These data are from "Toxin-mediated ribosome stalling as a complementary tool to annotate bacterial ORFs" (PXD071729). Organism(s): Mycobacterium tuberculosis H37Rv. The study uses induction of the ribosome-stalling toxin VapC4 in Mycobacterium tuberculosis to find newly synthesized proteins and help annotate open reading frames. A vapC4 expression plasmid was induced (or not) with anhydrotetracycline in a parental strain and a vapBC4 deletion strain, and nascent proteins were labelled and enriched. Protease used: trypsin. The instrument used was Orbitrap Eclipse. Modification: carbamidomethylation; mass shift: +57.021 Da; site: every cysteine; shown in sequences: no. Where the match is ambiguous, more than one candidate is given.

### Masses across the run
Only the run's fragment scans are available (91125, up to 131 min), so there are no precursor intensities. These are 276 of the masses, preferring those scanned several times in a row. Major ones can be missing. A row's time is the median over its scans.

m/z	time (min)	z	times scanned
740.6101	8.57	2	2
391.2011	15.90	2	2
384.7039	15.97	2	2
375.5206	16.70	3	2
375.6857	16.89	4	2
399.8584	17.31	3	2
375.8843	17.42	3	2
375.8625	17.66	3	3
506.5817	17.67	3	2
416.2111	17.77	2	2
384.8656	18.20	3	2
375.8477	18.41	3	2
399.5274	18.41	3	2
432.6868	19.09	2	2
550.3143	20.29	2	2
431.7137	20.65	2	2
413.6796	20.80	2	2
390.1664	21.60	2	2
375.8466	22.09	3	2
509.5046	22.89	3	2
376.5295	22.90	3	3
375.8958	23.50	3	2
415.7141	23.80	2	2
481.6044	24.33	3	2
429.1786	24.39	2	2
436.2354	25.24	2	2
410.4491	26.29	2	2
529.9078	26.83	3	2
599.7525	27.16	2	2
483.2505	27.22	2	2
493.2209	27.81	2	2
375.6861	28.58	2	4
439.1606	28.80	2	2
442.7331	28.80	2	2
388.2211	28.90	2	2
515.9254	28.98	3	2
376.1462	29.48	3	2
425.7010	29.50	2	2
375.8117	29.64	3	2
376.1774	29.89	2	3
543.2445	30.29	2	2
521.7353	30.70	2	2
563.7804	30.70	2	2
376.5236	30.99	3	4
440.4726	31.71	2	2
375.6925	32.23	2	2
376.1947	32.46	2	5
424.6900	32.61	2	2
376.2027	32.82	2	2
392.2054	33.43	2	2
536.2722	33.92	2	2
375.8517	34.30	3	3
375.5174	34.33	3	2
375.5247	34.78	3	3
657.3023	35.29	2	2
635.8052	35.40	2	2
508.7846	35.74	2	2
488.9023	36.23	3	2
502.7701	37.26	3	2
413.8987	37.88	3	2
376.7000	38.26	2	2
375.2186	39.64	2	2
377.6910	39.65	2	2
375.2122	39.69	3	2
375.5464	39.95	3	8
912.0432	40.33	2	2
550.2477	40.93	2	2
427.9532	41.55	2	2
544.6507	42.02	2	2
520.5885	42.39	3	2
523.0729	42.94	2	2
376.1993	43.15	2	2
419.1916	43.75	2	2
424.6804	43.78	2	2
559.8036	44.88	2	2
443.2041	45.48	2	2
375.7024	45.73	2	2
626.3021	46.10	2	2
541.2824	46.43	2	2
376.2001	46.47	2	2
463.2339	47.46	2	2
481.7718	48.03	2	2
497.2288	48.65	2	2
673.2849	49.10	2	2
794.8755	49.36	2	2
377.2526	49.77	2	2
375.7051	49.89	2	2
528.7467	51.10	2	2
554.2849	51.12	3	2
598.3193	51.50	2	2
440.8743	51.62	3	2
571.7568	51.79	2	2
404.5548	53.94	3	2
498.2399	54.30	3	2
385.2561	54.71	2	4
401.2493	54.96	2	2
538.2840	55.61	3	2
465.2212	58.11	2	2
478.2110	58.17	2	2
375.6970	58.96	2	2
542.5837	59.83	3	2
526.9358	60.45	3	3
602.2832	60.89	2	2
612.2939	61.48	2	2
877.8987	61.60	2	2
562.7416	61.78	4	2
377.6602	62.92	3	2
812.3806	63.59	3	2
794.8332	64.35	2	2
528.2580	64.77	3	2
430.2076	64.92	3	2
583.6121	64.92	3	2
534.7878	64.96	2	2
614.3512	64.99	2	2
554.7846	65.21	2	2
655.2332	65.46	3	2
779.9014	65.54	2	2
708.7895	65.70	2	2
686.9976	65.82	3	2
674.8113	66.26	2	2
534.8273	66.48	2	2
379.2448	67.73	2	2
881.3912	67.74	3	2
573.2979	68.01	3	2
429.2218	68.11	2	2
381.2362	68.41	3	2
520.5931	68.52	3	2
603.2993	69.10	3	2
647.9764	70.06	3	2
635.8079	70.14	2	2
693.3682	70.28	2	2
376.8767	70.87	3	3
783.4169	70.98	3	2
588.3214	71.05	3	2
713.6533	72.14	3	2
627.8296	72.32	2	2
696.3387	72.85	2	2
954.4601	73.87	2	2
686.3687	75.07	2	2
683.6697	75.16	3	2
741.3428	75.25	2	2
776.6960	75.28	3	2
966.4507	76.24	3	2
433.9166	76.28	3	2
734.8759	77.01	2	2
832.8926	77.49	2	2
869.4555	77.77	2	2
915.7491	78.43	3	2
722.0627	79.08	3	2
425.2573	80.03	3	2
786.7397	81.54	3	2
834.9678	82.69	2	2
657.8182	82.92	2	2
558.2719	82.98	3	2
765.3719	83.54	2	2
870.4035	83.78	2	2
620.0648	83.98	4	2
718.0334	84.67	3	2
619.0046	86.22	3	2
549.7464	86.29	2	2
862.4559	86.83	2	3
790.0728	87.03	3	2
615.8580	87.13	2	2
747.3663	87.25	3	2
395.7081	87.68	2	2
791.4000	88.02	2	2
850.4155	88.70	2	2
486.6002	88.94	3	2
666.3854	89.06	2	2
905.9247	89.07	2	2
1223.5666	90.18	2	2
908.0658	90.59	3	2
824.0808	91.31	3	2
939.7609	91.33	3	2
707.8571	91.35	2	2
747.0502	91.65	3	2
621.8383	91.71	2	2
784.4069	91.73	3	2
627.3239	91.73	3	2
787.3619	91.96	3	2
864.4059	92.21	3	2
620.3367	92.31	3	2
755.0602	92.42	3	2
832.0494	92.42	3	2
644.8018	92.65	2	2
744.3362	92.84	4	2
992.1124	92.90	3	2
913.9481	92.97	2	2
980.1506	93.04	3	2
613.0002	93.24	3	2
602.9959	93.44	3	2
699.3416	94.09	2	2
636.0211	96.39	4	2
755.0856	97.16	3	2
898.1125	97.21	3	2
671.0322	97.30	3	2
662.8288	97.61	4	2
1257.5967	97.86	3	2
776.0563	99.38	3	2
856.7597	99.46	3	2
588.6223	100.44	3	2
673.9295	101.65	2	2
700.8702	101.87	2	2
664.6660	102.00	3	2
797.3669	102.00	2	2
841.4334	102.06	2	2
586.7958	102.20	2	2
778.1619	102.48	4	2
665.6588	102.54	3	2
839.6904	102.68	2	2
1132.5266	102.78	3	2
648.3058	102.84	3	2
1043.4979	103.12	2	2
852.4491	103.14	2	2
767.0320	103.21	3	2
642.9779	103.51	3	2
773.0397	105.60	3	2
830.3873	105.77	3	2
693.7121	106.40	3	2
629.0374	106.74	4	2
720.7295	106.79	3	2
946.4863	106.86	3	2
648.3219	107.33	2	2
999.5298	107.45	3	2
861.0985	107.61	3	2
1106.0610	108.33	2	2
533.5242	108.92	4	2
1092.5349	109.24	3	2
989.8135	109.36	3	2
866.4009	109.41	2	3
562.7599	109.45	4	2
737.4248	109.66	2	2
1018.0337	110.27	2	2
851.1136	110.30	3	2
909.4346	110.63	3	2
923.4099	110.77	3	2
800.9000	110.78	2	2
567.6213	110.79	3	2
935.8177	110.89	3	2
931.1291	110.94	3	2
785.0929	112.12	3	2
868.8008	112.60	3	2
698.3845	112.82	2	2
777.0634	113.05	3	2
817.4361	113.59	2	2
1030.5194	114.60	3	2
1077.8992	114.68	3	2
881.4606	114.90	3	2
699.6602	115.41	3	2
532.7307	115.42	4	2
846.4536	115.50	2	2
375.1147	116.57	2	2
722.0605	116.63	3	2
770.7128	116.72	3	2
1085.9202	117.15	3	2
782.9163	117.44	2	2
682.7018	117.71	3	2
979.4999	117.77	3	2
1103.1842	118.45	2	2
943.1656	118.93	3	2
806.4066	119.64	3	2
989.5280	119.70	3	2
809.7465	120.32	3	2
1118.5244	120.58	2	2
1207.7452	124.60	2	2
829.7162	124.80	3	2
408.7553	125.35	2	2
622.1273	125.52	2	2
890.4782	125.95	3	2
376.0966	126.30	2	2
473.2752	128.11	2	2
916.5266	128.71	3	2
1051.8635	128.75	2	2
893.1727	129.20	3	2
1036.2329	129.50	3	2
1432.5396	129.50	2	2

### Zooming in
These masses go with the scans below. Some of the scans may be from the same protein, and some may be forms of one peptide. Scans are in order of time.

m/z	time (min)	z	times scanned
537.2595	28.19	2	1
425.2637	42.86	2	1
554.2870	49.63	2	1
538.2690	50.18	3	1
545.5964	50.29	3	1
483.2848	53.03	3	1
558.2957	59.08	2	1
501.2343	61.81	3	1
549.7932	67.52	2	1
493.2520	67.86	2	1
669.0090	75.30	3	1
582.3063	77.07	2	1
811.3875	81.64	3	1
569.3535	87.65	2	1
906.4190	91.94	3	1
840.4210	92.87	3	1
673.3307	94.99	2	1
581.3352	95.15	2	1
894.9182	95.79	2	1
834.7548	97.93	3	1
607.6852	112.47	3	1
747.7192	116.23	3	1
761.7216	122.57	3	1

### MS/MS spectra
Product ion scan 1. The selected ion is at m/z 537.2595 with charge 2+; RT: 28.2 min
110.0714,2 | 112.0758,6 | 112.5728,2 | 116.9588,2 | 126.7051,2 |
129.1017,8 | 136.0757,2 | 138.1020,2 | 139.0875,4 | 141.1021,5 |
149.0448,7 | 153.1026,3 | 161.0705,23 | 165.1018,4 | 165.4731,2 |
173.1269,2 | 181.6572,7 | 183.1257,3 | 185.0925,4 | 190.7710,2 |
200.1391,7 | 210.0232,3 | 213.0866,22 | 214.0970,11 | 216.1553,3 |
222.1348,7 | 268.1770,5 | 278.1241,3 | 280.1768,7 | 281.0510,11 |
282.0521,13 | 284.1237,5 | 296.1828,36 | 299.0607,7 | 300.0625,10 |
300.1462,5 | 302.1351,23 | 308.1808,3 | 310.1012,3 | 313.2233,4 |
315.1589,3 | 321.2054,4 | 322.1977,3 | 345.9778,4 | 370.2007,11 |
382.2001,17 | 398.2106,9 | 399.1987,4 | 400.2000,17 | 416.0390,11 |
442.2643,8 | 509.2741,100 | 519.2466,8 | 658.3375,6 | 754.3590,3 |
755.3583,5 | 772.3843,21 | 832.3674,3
Peaks accounted for:
| m/z | ion |
|---|---|
| 302.1351 | y3 |
| 200.1391 | b2 |
| 313.2233 | b3 |
| 442.2643 | b4 |
| 658.3375 | b6 |
| 772.3843 | b7 |
| 284.1237 | y3-H2O |
| 755.3583 | b7-NH3 |
Assignment: AKIESENPDA
Posterior probability: 99%
Alternatives: none found
From: Meromycolate extension acyl carrier protein (acpM, P9WQF3)

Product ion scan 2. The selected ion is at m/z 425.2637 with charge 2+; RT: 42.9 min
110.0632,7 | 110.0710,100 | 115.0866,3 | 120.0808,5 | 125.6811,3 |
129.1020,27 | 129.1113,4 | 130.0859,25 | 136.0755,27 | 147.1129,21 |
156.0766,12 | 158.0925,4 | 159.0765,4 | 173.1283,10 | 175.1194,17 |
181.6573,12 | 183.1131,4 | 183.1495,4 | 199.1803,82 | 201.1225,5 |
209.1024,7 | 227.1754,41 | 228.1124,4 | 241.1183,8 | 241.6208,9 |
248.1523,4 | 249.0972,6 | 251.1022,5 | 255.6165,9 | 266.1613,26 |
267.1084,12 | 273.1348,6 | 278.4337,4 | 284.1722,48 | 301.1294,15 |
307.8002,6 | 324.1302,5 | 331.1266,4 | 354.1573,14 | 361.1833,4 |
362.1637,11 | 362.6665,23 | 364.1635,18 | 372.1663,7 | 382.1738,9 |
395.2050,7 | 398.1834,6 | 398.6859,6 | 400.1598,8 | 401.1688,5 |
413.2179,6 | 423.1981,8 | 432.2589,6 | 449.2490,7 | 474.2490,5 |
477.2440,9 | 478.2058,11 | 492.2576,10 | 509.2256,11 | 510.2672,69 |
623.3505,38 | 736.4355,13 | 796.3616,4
Peaks accounted for:
| m/z | ion |
|---|---|
| 147.1129 | y1 |
| 284.1722 | y2 |
| 413.2179 | y3 |
| 510.2672 | y4 |
| 623.3505 | y5 |
| 736.4355 | y6 |
| 227.1754 | b2 |
| 129.1020 | y1-H2O |
| 130.0859 | y1-NH3 |
| 266.1613 | y2-H2O |
| 395.2050 | y3-H2O |
| 492.2576 | y4-H2O |
| 199.1803 | a2 |
| 249.0972 | int. EH-H2O |
| 267.1084 | int. EH |
| 364.1635 | int. PEH |
| 477.2440 | int. LPEH |
| 110.0710 | immonium H |
Assignment: ILLPEHK
Posterior probability: 99%
Alternatives: none found
From: Uncharacterized protein Rv2083 (Rv2083, P9WLK3) (or a close relative)

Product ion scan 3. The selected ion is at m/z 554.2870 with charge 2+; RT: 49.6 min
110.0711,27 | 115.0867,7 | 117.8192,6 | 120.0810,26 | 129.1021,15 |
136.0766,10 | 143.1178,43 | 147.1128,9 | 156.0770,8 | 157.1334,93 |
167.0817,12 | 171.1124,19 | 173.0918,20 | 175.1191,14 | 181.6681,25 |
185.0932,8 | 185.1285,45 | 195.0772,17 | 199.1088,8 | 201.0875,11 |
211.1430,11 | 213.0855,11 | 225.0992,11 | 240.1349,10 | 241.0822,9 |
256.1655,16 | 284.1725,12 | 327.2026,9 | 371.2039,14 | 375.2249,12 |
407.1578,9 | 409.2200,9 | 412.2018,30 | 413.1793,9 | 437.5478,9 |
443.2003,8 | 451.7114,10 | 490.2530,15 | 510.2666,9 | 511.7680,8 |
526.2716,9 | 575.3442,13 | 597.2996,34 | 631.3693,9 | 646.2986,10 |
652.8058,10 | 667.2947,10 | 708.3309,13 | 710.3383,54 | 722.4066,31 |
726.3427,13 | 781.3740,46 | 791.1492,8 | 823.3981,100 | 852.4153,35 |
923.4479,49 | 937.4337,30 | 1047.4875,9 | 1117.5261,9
Peaks accounted for: none
Assignment: unknown

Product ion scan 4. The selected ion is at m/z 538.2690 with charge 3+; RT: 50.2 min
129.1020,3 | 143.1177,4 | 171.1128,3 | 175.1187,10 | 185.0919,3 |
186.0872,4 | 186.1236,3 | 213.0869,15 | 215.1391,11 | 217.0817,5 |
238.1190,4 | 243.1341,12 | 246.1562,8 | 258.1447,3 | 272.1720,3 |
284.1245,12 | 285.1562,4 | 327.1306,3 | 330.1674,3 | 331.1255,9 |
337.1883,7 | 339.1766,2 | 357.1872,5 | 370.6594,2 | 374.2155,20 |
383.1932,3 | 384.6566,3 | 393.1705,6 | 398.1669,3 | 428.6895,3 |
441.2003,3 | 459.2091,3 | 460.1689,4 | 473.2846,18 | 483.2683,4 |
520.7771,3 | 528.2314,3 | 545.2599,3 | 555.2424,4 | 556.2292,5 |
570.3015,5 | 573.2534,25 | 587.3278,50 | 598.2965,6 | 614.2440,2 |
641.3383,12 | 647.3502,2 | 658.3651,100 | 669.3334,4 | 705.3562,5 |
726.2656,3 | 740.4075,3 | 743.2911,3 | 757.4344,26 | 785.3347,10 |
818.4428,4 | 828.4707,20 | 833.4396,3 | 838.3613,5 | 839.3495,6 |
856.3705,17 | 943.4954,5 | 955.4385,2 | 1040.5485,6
Peaks accounted for:
| m/z | ion |
|---|---|
| 175.1187 | y1 |
| 246.1562 | y2 |
| 374.2155 | y3 |
| 473.2846 | y4 |
| 587.3278 | y5 |
| 658.3651 | y6 |
| 757.4344 | y7 |
| 828.4707 | y8 |
| 943.4954 | y9 |
| 1040.5485 | y10 |
| 520.7771 | y10 2+ |
| 243.1341 | b2 |
| 330.1674 | b3 |
| 459.2091 | b4 |
| 573.2534 | b5 |
| 785.3347 | b7 |
| 856.3705 | b8 |
| 955.4385 | b9 |
| 357.1872 | y3-NH3 |
| 570.3015 | y5-NH3 |
| 641.3383 | y6-NH3 |
| 740.4075 | y7-NH3 |
| 441.2003 | b4-H2O |
| 555.2424 | b5-H2O |
| 556.2292 | b5-NH3 |
| 838.3613 | b8-H2O |
| 839.3495 | b8-NH3 |
| 215.1391 | a2 |
| 545.2599 | a5 |
| 143.1177 | int. AV-CO |
| 171.1128 | int. AV |
| 185.0919 | int. PD-CO |
| 186.0872 | int. AN |
| 213.0869 | int. PD |
| 217.0817 | int. ES |
| 284.1245 | int. PDA |
| 285.1562 | int. VAN |
| 327.1306 | int. NPD |
| 331.1255 | int. SEN |
| 383.1932 | int. PDAV |
| 398.1669 | int. NPDA |
| 460.1689 | int. ESEN |
Assignment: IESENPDAVANVQAR
Posterior probability: 99%
Alternatives: none found
From: Meromycolate extension acyl carrier protein (acpM, P9WQF3)

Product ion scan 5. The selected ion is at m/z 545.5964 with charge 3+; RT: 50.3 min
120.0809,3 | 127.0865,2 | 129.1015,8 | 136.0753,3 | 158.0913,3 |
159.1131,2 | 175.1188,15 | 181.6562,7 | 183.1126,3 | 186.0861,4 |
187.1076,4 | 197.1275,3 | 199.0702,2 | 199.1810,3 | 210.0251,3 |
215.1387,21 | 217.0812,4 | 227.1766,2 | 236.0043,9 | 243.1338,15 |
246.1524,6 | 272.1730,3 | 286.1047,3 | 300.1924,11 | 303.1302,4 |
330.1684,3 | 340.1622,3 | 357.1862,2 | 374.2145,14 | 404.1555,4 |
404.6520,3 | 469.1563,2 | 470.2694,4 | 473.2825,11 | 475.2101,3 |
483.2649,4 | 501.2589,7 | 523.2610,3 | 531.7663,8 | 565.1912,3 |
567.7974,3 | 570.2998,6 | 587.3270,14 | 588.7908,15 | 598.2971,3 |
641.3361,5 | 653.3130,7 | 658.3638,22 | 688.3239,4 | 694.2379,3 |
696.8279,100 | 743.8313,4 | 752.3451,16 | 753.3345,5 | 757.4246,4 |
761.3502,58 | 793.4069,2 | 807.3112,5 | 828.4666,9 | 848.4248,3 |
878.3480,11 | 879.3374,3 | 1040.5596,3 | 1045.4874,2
Relative to scan 4, the neutral mass is about 21.98 Da heavier. The peaks in common include scan 4's y1, y2, y3, y4, y5, y6, y7 and y8. Shifted by that mass, divided by the ion's charge: scan 4's b7 to 807.3112, b8 to 878.3480, y10 2+ to 531.7663.
Peaks accounted for:
| m/z | ion |
|---|---|
| 175.1188 | y1 |
| 246.1524 | y2 |
| 374.2145 | y3 |
| 473.2825 | y4 |
| 587.3270 | y5 |
| 658.3638 | y6 |
| 757.4246 | y7 |
| 828.4666 | y8 |
| 531.7663 | y10 2+ |
| 588.7908 | y11 2+ |
| 653.3130 | y12 2+ |
| 696.8279 | y13 2+ |
| 761.3502 | y14 2+ |
| 243.1338 | b2 |
| 330.1684 | b3 |
| 807.3112 | b7 |
| 878.3480 | b8 |
| 158.0913 | y1-NH3 |
| 357.1862 | y3-NH3 |
| 570.2998 | y5-NH3 |
| 641.3361 | y6-NH3 |
| 523.2610 | y10-NH3 2+ |
| 752.3451 | y14-H2O 2+ |
| 215.1387 | a2 |
| 186.0861 | int. AN |
| 199.0702 | int. ES-H2O |
| 217.0812 | int. ES |
Assignment: IESENPDAVANVQAR, carrying a sodium ion in place of a proton (+21.982 Da) at an undetermined site
Posterior probability: 90%
Alternatives: none found
From: Meromycolate extension acyl carrier protein (acpM, P9WQF3)

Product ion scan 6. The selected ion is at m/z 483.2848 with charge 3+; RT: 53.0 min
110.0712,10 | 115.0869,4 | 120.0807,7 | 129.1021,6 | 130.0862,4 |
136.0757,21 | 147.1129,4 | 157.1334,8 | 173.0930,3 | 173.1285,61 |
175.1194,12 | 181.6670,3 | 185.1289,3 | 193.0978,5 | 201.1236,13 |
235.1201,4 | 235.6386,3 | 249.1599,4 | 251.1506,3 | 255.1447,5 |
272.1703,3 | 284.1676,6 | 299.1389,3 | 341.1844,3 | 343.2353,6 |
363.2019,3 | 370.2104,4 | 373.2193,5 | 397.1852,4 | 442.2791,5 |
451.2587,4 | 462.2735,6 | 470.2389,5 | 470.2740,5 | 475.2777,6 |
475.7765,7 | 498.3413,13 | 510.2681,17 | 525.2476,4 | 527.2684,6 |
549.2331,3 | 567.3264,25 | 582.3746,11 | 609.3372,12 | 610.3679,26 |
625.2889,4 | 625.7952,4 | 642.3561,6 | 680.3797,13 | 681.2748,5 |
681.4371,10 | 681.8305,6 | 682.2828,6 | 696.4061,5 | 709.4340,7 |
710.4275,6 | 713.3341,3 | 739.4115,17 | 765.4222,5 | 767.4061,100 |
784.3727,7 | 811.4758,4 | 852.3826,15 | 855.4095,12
Peaks accounted for:
| m/z | ion |
|---|---|
| 147.1129 | y1 |
| 343.2353 | y3 |
| 642.3561 | y6 |
| 739.4115 | y7 |
| 370.2104 | y7 2+ |
| 442.2791 | b4 |
| 610.3679 | b6 |
| 709.4340 | b7 |
| 129.1021 | y1-H2O |
| 130.0862 | y1-NH3 |
| 582.3746 | a6 |
| 681.4371 | a7 |
Assignment: RLTAPAVPNGQPVK
Posterior probability: 90%
Alternatives: none found
From: Uncharacterized protein Rv2083 (Rv2083, P9WLK3)
Likely also present: TVSAVFTSR/2 at m/z 484.26, with y1 175.1194, b2 201.1236, y3 363.2019, y4 510.2681, y5 609.3372, y7 767.4061

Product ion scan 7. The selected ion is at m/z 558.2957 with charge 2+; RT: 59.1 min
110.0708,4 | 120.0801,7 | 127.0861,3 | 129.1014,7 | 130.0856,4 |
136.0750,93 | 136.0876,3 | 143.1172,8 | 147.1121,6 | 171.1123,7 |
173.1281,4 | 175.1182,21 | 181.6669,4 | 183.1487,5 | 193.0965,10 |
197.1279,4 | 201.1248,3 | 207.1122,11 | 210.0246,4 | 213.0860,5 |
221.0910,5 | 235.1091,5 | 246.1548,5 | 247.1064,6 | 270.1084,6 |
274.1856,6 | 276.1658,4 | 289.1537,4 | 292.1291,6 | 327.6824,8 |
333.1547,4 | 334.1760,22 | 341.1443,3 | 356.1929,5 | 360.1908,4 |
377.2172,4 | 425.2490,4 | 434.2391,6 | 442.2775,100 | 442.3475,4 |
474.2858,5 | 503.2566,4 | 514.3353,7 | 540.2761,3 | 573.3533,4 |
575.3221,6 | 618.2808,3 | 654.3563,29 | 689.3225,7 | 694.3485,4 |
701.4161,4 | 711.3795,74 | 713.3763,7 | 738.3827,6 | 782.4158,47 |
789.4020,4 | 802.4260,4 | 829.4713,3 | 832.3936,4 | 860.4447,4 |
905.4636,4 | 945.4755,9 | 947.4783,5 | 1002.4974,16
Peaks accounted for:
| m/z | ion |
|---|---|
| 175.1182 | y1 |
| 246.1548 | y2 |
| 442.2775 | y4 |
| 654.3563 | y6 |
| 327.6824 | y6 2+ |
| 711.3795 | y7 |
| 356.1929 | y7 2+ |
| 782.4158 | y8 |
| 945.4755 | y9 |
| 1002.4974 | y10 |
| 171.1123 | b2 |
| 334.1760 | b3 |
| 425.2490 | y4-NH3 |
| 540.2761 | y5-NH3 |
| 694.3485 | y7-NH3 |
| 143.1172 | a2 |
| 193.0965 | int. GY-CO |
| 197.1279 | int. PV |
| 207.1122 | int. YA-CO |
| 213.0860 | int. PD |
| 221.0910 | int. GY |
| 235.1091 | int. YA |
| 270.1084 | int. GPD |
| 292.1291 | int. GYA |
| 341.1443 | int. AGPD |
| 136.0750 | immonium Y |
Assignment: LGYAGPDPVAR
Posterior probability: 99%
Alternatives: none found
From: HTH-type transcriptional regulator Rv3575c (Rv3575c, P96857)

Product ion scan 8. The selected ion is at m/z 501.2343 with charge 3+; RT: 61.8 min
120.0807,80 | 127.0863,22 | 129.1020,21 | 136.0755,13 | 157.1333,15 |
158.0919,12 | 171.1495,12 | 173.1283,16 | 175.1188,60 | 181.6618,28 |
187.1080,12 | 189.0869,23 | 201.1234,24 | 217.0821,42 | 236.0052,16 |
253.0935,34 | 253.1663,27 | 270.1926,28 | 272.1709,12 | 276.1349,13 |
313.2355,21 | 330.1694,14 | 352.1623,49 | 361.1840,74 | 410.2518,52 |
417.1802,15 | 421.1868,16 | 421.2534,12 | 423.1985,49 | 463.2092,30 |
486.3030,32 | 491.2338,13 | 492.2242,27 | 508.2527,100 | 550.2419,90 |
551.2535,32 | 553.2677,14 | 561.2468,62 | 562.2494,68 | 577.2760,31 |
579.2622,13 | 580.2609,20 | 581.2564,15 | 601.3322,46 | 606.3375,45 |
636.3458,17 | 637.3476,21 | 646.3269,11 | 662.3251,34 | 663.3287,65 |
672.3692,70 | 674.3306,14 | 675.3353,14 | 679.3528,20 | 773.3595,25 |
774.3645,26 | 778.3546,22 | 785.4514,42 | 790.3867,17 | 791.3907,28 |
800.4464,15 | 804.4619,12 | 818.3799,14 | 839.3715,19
Peaks accounted for:
| m/z | ion |
|---|---|
| 175.1188 | y1 |
| 463.2092 | y3 |
| 550.2419 | y4 |
| 663.3287 | y5 |
| 778.3546 | y6 |
| 253.0935 | b2 |
| 352.1623 | b3 |
| 423.1985 | b4 |
| 577.2760 | b6 |
| 839.3715 | b8 |
| 158.0919 | y1-NH3 |
| 417.1802 | int. PGFD |
| 120.0807 | immonium F |
Assignment: DHVAPGFDLSQCR
Posterior probability: 99%
Alternatives: none found
From: Uncharacterized protein Rv2575 (Rv2575, P9WL85)
Likely also present: SELADLTPR/2 at m/z 501.27, with b2 217.0821, y2 272.1709, b3 330.1694, y4 486.3030, y5 601.3322, y6 672.3692, y7 785.4514

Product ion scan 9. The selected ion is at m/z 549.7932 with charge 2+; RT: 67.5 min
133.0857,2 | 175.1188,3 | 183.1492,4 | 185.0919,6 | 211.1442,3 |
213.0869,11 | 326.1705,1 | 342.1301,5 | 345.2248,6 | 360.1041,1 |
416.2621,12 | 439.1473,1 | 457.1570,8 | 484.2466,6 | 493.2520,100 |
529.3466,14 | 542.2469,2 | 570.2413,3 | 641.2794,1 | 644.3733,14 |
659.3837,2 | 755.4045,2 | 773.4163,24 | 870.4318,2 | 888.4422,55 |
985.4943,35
Peaks accounted for:
| m/z | ion |
|---|---|
| 175.1188 | y1 |
| 345.2248 | y3 |
| 416.2621 | y4 |
| 529.3466 | y5 |
| 644.3733 | y6 |
| 773.4163 | y7 |
| 888.4422 | y8 |
| 985.4943 | y9 |
| 493.2520 | y9 2+ |
| 211.1442 | b2 |
| 326.1705 | b3 |
| 570.2413 | b5 |
| 755.4045 | y7-H2O |
| 870.4318 | y8-H2O |
| 484.2466 | y9-H2O 2+ |
| 183.1492 | a2 |
| 542.2469 | a5 |
| 185.0919 | int. PD-CO |
| 213.0869 | int. PD |
| 342.1301 | int. PDE |
| 360.1041 | int. DED |
| 457.1570 | int. PDED |
| 641.2794 | int. PDEDLA |
Assignment: IPDEDLAGLR
Posterior probability: 99%
Alternatives: none found
From: Meromycolate extension acyl carrier protein (acpM, P9WQF3)

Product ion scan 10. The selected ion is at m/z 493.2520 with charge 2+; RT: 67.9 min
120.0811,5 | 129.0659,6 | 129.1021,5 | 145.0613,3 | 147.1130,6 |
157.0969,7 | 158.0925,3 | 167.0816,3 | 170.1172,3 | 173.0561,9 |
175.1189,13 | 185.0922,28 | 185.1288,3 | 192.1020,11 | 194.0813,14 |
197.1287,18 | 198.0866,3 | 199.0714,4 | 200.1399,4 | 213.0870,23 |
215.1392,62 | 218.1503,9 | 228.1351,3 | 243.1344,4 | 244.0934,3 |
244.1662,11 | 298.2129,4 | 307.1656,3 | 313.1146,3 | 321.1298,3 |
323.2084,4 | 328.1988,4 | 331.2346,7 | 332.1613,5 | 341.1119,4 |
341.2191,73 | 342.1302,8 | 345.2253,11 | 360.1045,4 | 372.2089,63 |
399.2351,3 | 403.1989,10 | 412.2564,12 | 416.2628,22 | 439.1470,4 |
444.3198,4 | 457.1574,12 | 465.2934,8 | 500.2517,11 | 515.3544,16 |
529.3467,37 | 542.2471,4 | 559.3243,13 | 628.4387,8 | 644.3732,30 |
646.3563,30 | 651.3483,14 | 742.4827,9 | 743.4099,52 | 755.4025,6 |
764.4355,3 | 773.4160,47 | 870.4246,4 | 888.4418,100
Against scan 9, this peptide measures about 113.08 Da lighter. Recurring here: scan 9's y1, y3, y4, y5, y6, y7 and y8. Shifted by that mass: that scan's b3 to 213.0870 (b2 here), b5 to 457.1574 (b4 here).
Peaks accounted for:
| m/z | ion |
|---|---|
| 175.1189 | y1 |
| 345.2253 | y3 |
| 416.2628 | y4 |
| 529.3467 | y5 |
| 644.3732 | y6 |
| 773.4160 | y7 |
| 888.4418 | y8 |
| 213.0870 | b2 |
| 342.1302 | b3 |
| 457.1574 | b4 |
| 158.0925 | y1-NH3 |
| 328.1988 | y3-NH3 |
| 399.2351 | y4-NH3 |
| 755.4025 | y7-H2O |
| 870.4246 | y8-H2O |
| 439.1470 | b4-H2O |
| 185.0922 | a2 |
| 360.1045 | int. DED |
Assignment: PDEDLAGLR
Posterior probability: 99%
Alternatives: none found
From: Meromycolate extension acyl carrier protein (acpM, P9WQF3)

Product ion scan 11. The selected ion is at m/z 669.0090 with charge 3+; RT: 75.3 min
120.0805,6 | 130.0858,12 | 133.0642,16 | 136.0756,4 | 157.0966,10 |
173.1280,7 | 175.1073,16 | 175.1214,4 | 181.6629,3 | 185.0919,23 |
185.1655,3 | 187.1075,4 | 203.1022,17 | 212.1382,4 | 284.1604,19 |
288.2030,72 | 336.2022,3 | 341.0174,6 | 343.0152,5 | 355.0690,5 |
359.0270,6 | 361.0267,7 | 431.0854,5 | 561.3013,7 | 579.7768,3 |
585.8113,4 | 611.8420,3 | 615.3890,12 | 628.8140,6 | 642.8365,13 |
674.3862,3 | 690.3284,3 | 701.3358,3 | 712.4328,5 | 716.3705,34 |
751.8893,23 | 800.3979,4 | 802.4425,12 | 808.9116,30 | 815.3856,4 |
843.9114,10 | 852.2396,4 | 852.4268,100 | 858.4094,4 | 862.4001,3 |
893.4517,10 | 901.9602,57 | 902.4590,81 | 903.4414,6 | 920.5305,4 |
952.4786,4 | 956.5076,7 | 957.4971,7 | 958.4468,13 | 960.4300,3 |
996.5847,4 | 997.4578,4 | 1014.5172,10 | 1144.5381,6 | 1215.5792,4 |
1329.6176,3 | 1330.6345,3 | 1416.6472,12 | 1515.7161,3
Peaks accounted for:
| m/z | ion |
|---|---|
| 175.1214 | y1 |
| 288.2030 | y2 |
| 561.3013 | y5 |
| 674.3862 | y6 |
| 802.4425 | y7 |
| 1014.5172 | y9 |
| 585.8113 | y10 2+ |
| 642.8365 | y11 2+ |
| 716.3705 | y12 2+ |
| 751.8893 | y13 2+ |
| 808.9116 | y14 2+ |
| 852.4268 | y15 2+ |
| 901.9602 | y16 2+ |
| 952.4786 | y17 2+ |
| 203.1022 | b2 |
| 800.3979 | y14-NH3 2+ |
| 843.9114 | y15-NH3 2+ |
| 893.4517 | y16-NH3 2+ |
| 185.0919 | b2-H2O |
| 284.1604 | b3-H2O |
| 175.1073 | a2 |
| 187.1075 | int. VS |
| 120.0805 | immonium F |
| 902.4590 | y16 2+ isotope |
Assignment: TTVSNAFNRPDQLSADLR
Posterior probability: 99%
Alternatives: none found
From: HTH-type transcriptional regulator Rv3575c (Rv3575c, P96857)

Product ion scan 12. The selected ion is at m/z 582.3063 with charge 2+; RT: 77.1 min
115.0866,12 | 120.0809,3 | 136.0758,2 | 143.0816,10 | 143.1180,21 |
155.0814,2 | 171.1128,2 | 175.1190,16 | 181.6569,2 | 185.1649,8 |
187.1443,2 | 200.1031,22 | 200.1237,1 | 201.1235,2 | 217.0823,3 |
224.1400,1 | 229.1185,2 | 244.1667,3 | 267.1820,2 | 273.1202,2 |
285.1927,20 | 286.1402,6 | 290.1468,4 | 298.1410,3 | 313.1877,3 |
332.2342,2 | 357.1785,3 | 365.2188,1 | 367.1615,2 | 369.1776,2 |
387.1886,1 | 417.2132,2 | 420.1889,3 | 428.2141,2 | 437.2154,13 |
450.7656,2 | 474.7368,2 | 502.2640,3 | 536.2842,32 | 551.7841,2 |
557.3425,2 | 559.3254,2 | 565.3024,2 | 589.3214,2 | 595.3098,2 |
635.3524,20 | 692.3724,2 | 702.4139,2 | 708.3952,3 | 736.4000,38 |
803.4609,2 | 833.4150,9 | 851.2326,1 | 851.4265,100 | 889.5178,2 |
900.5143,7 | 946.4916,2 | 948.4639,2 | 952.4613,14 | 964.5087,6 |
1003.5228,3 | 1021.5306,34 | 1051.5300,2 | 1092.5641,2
Peaks accounted for:
| m/z | ion |
|---|---|
| 175.1190 | y1 |
| 290.1468 | y2 |
| 437.2154 | y3 |
| 536.2842 | y4 |
| 635.3524 | y5 |
| 736.4000 | y6 |
| 851.4265 | y7 |
| 964.5087 | y8 |
| 1021.5306 | y9 |
| 1092.5641 | y10 |
| 143.0816 | b2 |
| 200.1031 | b3 |
| 313.1877 | b4 |
| 428.2141 | b5 |
| 273.1202 | y2-NH3 |
| 420.1889 | y3-NH3 |
| 833.4150 | y7-H2O |
| 417.2132 | y7-H2O 2+ |
| 946.4916 | y8-H2O |
| 1003.5228 | y9-H2O |
| 502.2640 | y9-H2O 2+ |
| 115.0866 | a2 |
| 285.1927 | a4 |
| 143.1180 | int. GI-CO |
| 171.1128 | int. GI |
| 201.1235 | int. TV |
| 217.0823 | int. DT |
| 229.1185 | int. ID |
| 286.1402 | int. GID |
| 357.1785 | int. AGID |
| 387.1886 | int. GIDT |
| 120.0809 | immonium F |
Assignment: AAGIDTVVFDR
Posterior probability: 99%
Alternatives: none found
From: Large ribosomal subunit protein uL18 (rplR, P9WHD1)

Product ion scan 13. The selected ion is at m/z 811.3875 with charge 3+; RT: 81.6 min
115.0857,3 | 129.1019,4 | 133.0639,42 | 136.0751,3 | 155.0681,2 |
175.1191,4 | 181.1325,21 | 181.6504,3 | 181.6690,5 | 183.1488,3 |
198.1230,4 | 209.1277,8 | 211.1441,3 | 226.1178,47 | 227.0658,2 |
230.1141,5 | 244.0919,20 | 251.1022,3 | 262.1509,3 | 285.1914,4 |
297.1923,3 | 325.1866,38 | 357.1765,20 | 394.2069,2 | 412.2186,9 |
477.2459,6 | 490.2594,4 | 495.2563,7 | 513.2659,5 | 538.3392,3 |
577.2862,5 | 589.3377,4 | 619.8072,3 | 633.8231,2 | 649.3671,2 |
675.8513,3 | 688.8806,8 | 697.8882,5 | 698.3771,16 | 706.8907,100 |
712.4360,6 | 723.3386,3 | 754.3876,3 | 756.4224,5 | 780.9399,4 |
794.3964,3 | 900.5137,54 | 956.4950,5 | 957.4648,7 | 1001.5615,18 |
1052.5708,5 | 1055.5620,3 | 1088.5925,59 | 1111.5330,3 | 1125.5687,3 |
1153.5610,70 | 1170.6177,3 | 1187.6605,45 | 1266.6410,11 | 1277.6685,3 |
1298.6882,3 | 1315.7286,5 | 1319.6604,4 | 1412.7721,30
Peaks accounted for: none
Assignment: unassigned

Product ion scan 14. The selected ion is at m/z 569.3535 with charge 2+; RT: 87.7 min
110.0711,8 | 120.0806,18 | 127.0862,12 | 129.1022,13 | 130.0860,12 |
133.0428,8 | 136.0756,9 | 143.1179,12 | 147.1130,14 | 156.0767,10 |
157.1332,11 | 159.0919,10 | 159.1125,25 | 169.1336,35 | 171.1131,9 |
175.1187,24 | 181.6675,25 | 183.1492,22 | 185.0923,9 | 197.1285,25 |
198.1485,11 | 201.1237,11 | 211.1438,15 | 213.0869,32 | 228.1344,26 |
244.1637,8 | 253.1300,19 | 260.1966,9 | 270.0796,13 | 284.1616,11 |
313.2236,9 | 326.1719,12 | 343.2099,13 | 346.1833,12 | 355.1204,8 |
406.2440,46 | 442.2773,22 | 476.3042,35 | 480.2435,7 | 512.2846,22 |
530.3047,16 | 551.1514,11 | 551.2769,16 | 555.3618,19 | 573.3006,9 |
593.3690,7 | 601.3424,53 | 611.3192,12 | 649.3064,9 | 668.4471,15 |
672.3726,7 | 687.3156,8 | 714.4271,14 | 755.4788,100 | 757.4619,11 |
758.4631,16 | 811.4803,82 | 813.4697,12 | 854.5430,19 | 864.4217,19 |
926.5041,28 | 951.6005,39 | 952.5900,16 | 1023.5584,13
Peaks accounted for:
| m/z | ion |
|---|---|
| 175.1187 | y1 |
| 343.2099 | y3 |
| 442.2773 | y4 |
| 555.3618 | y5 |
| 668.4471 | y6 |
| 755.4788 | y7 |
| 854.5430 | y8 |
| 951.6005 | y9 |
| 476.3042 | y9 2+ |
| 284.1616 | b3 |
| 159.1125 | a2 |
Assignment: SVPVSLLVAPR
Posterior probability: 99%
Alternatives: none found
From: Deacetylase (Rv0784, P71837)
Likely also present: IPDPIAALGNR/2 at m/z 568.82, with b2 211.1438, b3 326.1719, y3 346.1833, y5 530.3047, y6 601.3424, y7 714.4271, y8 811.4803, y9 926.5041, y10 1023.5584

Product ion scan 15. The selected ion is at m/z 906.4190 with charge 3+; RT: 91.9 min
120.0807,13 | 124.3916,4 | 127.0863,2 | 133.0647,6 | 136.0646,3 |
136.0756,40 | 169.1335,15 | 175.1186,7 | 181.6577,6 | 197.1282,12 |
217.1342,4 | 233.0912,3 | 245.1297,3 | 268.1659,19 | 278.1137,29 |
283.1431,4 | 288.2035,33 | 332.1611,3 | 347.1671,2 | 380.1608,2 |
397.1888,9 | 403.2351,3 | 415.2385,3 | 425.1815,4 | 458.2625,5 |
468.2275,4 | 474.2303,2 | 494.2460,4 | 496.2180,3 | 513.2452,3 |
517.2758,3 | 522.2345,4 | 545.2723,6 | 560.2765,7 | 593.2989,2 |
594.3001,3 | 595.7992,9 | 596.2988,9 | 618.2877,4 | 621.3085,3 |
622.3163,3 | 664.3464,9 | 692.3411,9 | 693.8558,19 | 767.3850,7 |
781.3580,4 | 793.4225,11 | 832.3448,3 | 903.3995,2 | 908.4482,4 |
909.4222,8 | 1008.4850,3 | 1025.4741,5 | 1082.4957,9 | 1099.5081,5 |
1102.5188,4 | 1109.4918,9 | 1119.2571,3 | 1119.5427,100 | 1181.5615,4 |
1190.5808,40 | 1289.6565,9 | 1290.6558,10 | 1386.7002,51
Peaks accounted for:
| m/z | ion |
|---|---|
| 458.2625 | y4 |
| 618.2877 | y5 |
| 781.3580 | y6 |
| 1025.4741 | y8 |
| 513.2452 | y8 2+ |
| 1082.4957 | y9 |
| 1181.5615 | y10 |
| 120.0807 | immonium F |
| 136.0756 | immonium Y |
Assignment: LFSGQVGTGCGPASSEVGPFYCPVDK via the M+1 peak
Posterior probability: 60%
Alternatives: other 40%
From: Uncharacterized protein Rv2575 (Rv2575, P9WL85), if the peptide is right

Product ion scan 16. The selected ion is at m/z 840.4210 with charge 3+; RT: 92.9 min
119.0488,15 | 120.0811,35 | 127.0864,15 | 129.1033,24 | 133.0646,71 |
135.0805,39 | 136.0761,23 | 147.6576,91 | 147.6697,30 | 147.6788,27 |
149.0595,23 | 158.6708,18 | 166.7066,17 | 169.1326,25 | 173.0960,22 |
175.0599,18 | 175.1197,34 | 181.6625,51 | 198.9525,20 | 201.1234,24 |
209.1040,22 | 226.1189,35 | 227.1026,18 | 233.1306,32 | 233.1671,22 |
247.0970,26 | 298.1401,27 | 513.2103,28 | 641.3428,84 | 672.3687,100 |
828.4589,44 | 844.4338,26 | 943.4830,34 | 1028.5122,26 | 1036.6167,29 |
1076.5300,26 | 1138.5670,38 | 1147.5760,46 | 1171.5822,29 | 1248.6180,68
Peaks accounted for:
| m/z | ion |
|---|---|
| 175.1197 | y1 |
| 672.3687 | y6 |
| 828.4589 | y8 |
| 943.4830 | y9 |
| 1147.5760 | y11 |
| 1248.6180 | y12 |
| 209.1040 | b2 |
| 641.3428 | b6 |
| 298.1401 | int. PEA |
| 120.0811 | immonium F |
| 136.0761 | immonium Y |
Assignment: AHGIYVPGQM[Oxidation]TVTGFDGVPEALSR via the M+1 peak
Posterior probability: 90%
Alternatives: none found
From: HTH-type transcriptional regulator Rv3575c (Rv3575c, P96857)

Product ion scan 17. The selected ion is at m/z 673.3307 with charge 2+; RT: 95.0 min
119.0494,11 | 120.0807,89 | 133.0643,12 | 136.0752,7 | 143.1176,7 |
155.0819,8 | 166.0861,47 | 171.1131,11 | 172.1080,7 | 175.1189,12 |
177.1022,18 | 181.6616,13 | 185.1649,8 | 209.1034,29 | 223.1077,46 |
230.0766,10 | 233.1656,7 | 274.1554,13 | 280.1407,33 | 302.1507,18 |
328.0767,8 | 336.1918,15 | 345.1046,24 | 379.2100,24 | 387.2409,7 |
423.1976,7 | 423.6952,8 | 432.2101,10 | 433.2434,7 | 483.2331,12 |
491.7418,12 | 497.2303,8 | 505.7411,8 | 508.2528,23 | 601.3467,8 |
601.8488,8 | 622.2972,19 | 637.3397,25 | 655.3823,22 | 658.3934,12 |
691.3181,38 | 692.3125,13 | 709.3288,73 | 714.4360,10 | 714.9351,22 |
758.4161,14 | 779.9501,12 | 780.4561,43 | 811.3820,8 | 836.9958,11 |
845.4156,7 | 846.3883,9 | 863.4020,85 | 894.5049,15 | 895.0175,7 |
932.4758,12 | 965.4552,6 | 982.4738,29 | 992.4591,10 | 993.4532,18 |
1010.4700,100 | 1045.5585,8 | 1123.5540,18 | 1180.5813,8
Peaks accounted for: none
Assignment: no reliable match

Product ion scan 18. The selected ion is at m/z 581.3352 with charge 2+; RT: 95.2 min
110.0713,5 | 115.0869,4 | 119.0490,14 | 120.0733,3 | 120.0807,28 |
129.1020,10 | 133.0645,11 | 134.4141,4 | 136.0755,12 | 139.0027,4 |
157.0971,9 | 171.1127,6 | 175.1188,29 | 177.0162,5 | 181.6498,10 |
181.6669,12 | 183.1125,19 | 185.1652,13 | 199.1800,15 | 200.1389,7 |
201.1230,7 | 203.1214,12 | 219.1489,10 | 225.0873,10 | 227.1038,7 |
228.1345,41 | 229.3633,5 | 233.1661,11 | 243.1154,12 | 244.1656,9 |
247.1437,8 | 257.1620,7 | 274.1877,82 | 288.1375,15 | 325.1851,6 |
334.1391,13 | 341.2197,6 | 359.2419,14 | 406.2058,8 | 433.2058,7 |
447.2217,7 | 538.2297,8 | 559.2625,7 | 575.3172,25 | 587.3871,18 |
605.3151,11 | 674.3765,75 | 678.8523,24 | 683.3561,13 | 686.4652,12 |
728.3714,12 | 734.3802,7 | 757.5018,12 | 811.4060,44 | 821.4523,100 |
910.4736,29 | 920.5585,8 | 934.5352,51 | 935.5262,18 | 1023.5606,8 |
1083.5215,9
Peaks accounted for:
| m/z | ion |
|---|---|
| 175.1188 | y1 |
| 359.2419 | y3 |
| 575.3172 | y5 |
| 674.3765 | y6 |
| 821.4523 | y7 |
| 934.5352 | y8 |
| 228.1345 | b3 |
| 341.2197 | b4 |
| 200.1389 | a3 |
| 120.0807 | immonium F |
Assignment: GAVLFVTDLAR
Posterior probability: 99%
Alternatives: none found
From: Hypoxanthine-guanine phosphoribosyltransferase (hpt, P9WHQ9)
Likely also present: VGMVFGELVHGEVDVR/3 at m/z 581.63, with b2 157.0971, y2 274.1877, b3 288.1375, y7 811.4060, y8 910.4736, y9 1023.5606

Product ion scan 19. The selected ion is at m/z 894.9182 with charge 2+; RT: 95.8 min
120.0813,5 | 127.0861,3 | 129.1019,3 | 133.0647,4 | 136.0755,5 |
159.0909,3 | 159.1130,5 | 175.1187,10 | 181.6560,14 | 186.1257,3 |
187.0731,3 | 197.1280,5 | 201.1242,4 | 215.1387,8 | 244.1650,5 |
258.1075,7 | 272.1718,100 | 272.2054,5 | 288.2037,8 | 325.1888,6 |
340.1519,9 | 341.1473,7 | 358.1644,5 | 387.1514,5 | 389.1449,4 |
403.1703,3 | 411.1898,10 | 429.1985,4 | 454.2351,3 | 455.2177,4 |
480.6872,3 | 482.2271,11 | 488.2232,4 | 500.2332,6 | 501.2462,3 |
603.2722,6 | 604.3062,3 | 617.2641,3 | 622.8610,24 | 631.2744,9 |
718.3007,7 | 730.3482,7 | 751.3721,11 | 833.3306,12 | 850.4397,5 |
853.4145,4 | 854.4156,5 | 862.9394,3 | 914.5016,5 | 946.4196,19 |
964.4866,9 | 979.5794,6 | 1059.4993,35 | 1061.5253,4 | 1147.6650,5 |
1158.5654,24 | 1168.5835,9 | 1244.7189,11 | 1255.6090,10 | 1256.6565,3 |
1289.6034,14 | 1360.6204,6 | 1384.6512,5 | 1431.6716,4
Peaks accounted for:
| m/z | ion |
|---|---|
| 175.1187 | y1 |
| 272.1718 | y2 |
| 603.2722 | y5 |
| 718.3007 | y6 |
| 833.3306 | y7 |
| 946.4196 | y8 |
| 1059.4993 | y9 |
| 1158.5654 | y10 |
| 1289.6034 | y11 |
| 1360.6204 | y12 |
| 1431.6716 | y13 |
| 358.1644 | b3 |
| 429.1985 | b4 |
| 500.2332 | b5 |
| 631.2744 | b6 |
| 730.3482 | b7 |
| 340.1519 | b3-H2O |
| 411.1898 | b4-H2O |
| 482.2271 | b5-H2O |
| 1384.6512 | b13-H2O |
| 215.1387 | a2 |
| 187.0731 | int. DA |
| 258.1075 | int. DAA |
Assignment: ELDAAMVLIDDESDPR
Posterior probability: 99%
Alternatives: none found
From: Nudix hydrolase domain-containing protein (Rv3672c, I6XHX8)

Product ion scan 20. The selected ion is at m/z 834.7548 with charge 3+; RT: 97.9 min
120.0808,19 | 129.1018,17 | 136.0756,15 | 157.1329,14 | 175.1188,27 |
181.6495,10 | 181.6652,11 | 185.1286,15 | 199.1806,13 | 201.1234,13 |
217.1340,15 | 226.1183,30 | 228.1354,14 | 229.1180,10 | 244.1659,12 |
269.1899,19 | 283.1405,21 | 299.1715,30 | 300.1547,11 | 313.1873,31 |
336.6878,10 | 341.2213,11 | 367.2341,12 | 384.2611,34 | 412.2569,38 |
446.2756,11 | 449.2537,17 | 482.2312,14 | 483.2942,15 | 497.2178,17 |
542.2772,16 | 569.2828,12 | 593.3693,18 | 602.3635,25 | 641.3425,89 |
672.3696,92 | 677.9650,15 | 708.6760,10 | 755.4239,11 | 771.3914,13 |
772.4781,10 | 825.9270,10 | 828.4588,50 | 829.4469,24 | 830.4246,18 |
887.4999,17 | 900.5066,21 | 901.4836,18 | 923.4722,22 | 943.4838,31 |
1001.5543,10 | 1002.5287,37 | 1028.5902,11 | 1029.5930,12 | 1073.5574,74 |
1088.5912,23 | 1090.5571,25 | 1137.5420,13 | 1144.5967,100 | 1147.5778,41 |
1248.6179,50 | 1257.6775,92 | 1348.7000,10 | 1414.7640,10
Peaks accounted for:
| m/z | ion |
|---|---|
| 175.1188 | y1 |
| 446.2756 | y4 |
| 672.3696 | y6 |
| 336.6878 | y6 2+ |
| 828.4588 | y8 |
| 943.4838 | y9 |
| 1090.5571 | y10 |
| 1147.5778 | y11 |
| 1248.6179 | y12 |
| 542.2772 | b5 |
| 641.3425 | b6 |
| 923.4722 | b9 |
| 1137.5420 | b11-H2O |
| 569.2828 | b11-H2O 2+ |
| 771.3914 | b15-H2O 2+ |
| 283.1405 | int. PGQ |
| 120.0808 | immonium F |
| 136.0756 | immonium Y |
Assignment: AHGIYVPGQMTVTGFDGVPEALSR
Posterior probability: 90%
Alternatives: none found
From: HTH-type transcriptional regulator Rv3575c (Rv3575c, P96857)

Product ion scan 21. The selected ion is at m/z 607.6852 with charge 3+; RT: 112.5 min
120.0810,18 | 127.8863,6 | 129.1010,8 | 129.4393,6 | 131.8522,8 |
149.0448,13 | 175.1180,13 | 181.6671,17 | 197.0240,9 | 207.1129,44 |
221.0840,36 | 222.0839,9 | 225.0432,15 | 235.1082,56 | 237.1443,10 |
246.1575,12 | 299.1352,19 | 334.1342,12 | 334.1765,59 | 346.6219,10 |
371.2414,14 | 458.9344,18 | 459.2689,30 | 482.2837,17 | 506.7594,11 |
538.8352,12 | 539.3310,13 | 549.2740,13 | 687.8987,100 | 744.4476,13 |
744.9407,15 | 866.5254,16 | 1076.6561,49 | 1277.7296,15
Peaks accounted for:
| m/z | ion |
|---|---|
| 175.1180 | y1 |
| 246.1575 | y2 |
| 482.2837 | y4 |
| 866.5254 | y8 |
| 1076.6561 | y10 |
| 538.8352 | y10 2+ |
| 1277.7296 | y13 |
| 687.8987 | y14 2+ |
| 744.4476 | y15 2+ |
| 235.1082 | b2 |
| 334.1765 | b3 |
| 207.1129 | a2 |
| 299.1352 | int. PGGS |
| 120.0810 | immonium F |
Assignment: SFVLPGGSPLSALLHVAR
Posterior probability: 99%
Alternatives: none found
From: Corrinoid adenosyltransferase (Rv1314c, P9WP99)

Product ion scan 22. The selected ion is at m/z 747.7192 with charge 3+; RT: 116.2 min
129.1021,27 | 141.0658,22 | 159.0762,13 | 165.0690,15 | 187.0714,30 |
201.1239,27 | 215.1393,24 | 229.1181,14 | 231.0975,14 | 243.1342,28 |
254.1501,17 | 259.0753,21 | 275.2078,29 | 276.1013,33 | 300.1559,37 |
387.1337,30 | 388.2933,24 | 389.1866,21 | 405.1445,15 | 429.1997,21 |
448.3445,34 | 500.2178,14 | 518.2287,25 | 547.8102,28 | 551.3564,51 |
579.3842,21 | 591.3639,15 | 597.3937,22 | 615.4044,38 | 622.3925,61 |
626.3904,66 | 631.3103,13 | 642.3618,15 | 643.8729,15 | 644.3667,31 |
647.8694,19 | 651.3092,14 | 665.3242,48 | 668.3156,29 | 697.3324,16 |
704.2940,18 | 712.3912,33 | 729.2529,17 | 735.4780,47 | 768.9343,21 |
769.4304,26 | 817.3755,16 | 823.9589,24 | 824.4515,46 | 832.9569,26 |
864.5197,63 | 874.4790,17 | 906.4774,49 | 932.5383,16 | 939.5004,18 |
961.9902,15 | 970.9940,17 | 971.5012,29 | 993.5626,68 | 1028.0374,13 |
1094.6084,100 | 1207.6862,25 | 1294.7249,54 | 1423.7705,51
Peaks accounted for: none
Assignment: unassigned
Part of the spectrum fits: ADLEM[Oxidation]QIESLTEELAYLKK/3 at m/z 747.38, with b2 187.0714, y2 275.2078, b3 300.1559, y3 388.2933, b4 429.1997, y4 551.3564, y5 622.3925, b6 704.2940, y6 735.4780, b7 817.3755, y7 864.5197, y8 993.5626, y9 1094.6084, y10 1207.6862, y11 1294.7249, y12 1423.7705

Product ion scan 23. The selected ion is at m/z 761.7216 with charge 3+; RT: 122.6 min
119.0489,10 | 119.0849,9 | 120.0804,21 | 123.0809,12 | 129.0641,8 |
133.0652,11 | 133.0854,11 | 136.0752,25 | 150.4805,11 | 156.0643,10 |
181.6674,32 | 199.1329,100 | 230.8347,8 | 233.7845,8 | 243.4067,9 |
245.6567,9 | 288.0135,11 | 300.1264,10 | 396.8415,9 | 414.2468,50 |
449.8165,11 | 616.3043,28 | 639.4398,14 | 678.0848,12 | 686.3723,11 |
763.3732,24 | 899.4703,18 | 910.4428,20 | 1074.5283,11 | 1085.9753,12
Peaks accounted for:
| m/z | ion |
|---|---|
| 414.2468 | y4 |
| 616.3043 | y6 |
| 763.3732 | y7 |
| 910.4428 | y8 |
| 129.0641 | b2 |
| 899.4703 | b10 |
| 120.0804 | immonium F |
| 136.0752 | immonium Y |
Assignment: AGAVGLVMAEPLTYFFSDPAAR
Posterior probability: 90%
Alternatives: none found
From: HTH-type transcriptional regulator Rv3575c (Rv3575c, P96857)

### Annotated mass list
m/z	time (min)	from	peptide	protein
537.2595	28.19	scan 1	AKIESENPDA	acpM
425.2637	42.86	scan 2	ILLPEHK	Rv2083 (or a close relative)
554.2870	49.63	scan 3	unassigned	-
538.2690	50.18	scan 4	IESENPDAVANVQAR	acpM
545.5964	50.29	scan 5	IESENPDAVANVQAR and a sodium ion in place of a proton (+21.982 Da), position not fixed by the fragments	acpM
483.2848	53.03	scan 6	RLTAPAVPNGQPVK	Rv2083
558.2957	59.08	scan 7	LGYAGPDPVAR	Rv3575c
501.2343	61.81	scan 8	DHVAPGFDLSQCR	Rv2575
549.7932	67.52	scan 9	IPDEDLAGLR	acpM
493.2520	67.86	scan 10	PDEDLAGLR	acpM
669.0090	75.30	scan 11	TTVSNAFNRPDQLSADLR	Rv3575c
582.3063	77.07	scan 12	AAGIDTVVFDR	rplR
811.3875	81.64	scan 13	unassigned	-
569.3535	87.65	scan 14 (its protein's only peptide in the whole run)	SVPVSLLVAPR	Deacetylase (P71837) (rests on one peptide)
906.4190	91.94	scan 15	LFSGQVGTGCGPASSEVGPFYCPVDK via the M+1 peak (uncertain)	Rv2575, if the peptide is right
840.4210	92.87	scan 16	AHGIYVPGQM[Oxidation]TVTGFDGVPEALSR via the M+1 peak	Rv3575c
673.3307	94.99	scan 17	unassigned	-
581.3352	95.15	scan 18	GAVLFVTDLAR	hpt
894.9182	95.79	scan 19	ELDAAMVLIDDESDPR	Nudix hydrolase domain-containing protein (I6XHX8)
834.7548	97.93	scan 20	AHGIYVPGQMTVTGFDGVPEALSR	Rv3575c
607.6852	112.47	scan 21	SFVLPGGSPLSALLHVAR	Rv1314c
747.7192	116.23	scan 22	unassigned	-
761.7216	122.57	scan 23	AGAVGLVMAEPLTYFFSDPAAR	Rv3575c

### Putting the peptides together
- Scans 1, 4, 5, 9 and 10: 4 peptides of Meromycolate extension acyl carrier protein (acpM, P9WQF3). These scans cover residues 59-68 and 93-109 of its 115 residues.
- Scans 2 and 6: 2 peptides of Uncharacterized protein Rv2083 (Rv2083, P9WLK3). These scans cover residues 255-268 and 293-299 of its 314 residues. 1 of the peptides could also come from a close relative.
- Scans 7, 11, 16, 20 and 23: 4 peptides of HTH-type transcriptional regulator Rv3575c (Rv3575c, P96857). These scans cover residues 23-40, 50-60, 67-88 and 288-311 of its 359 residues.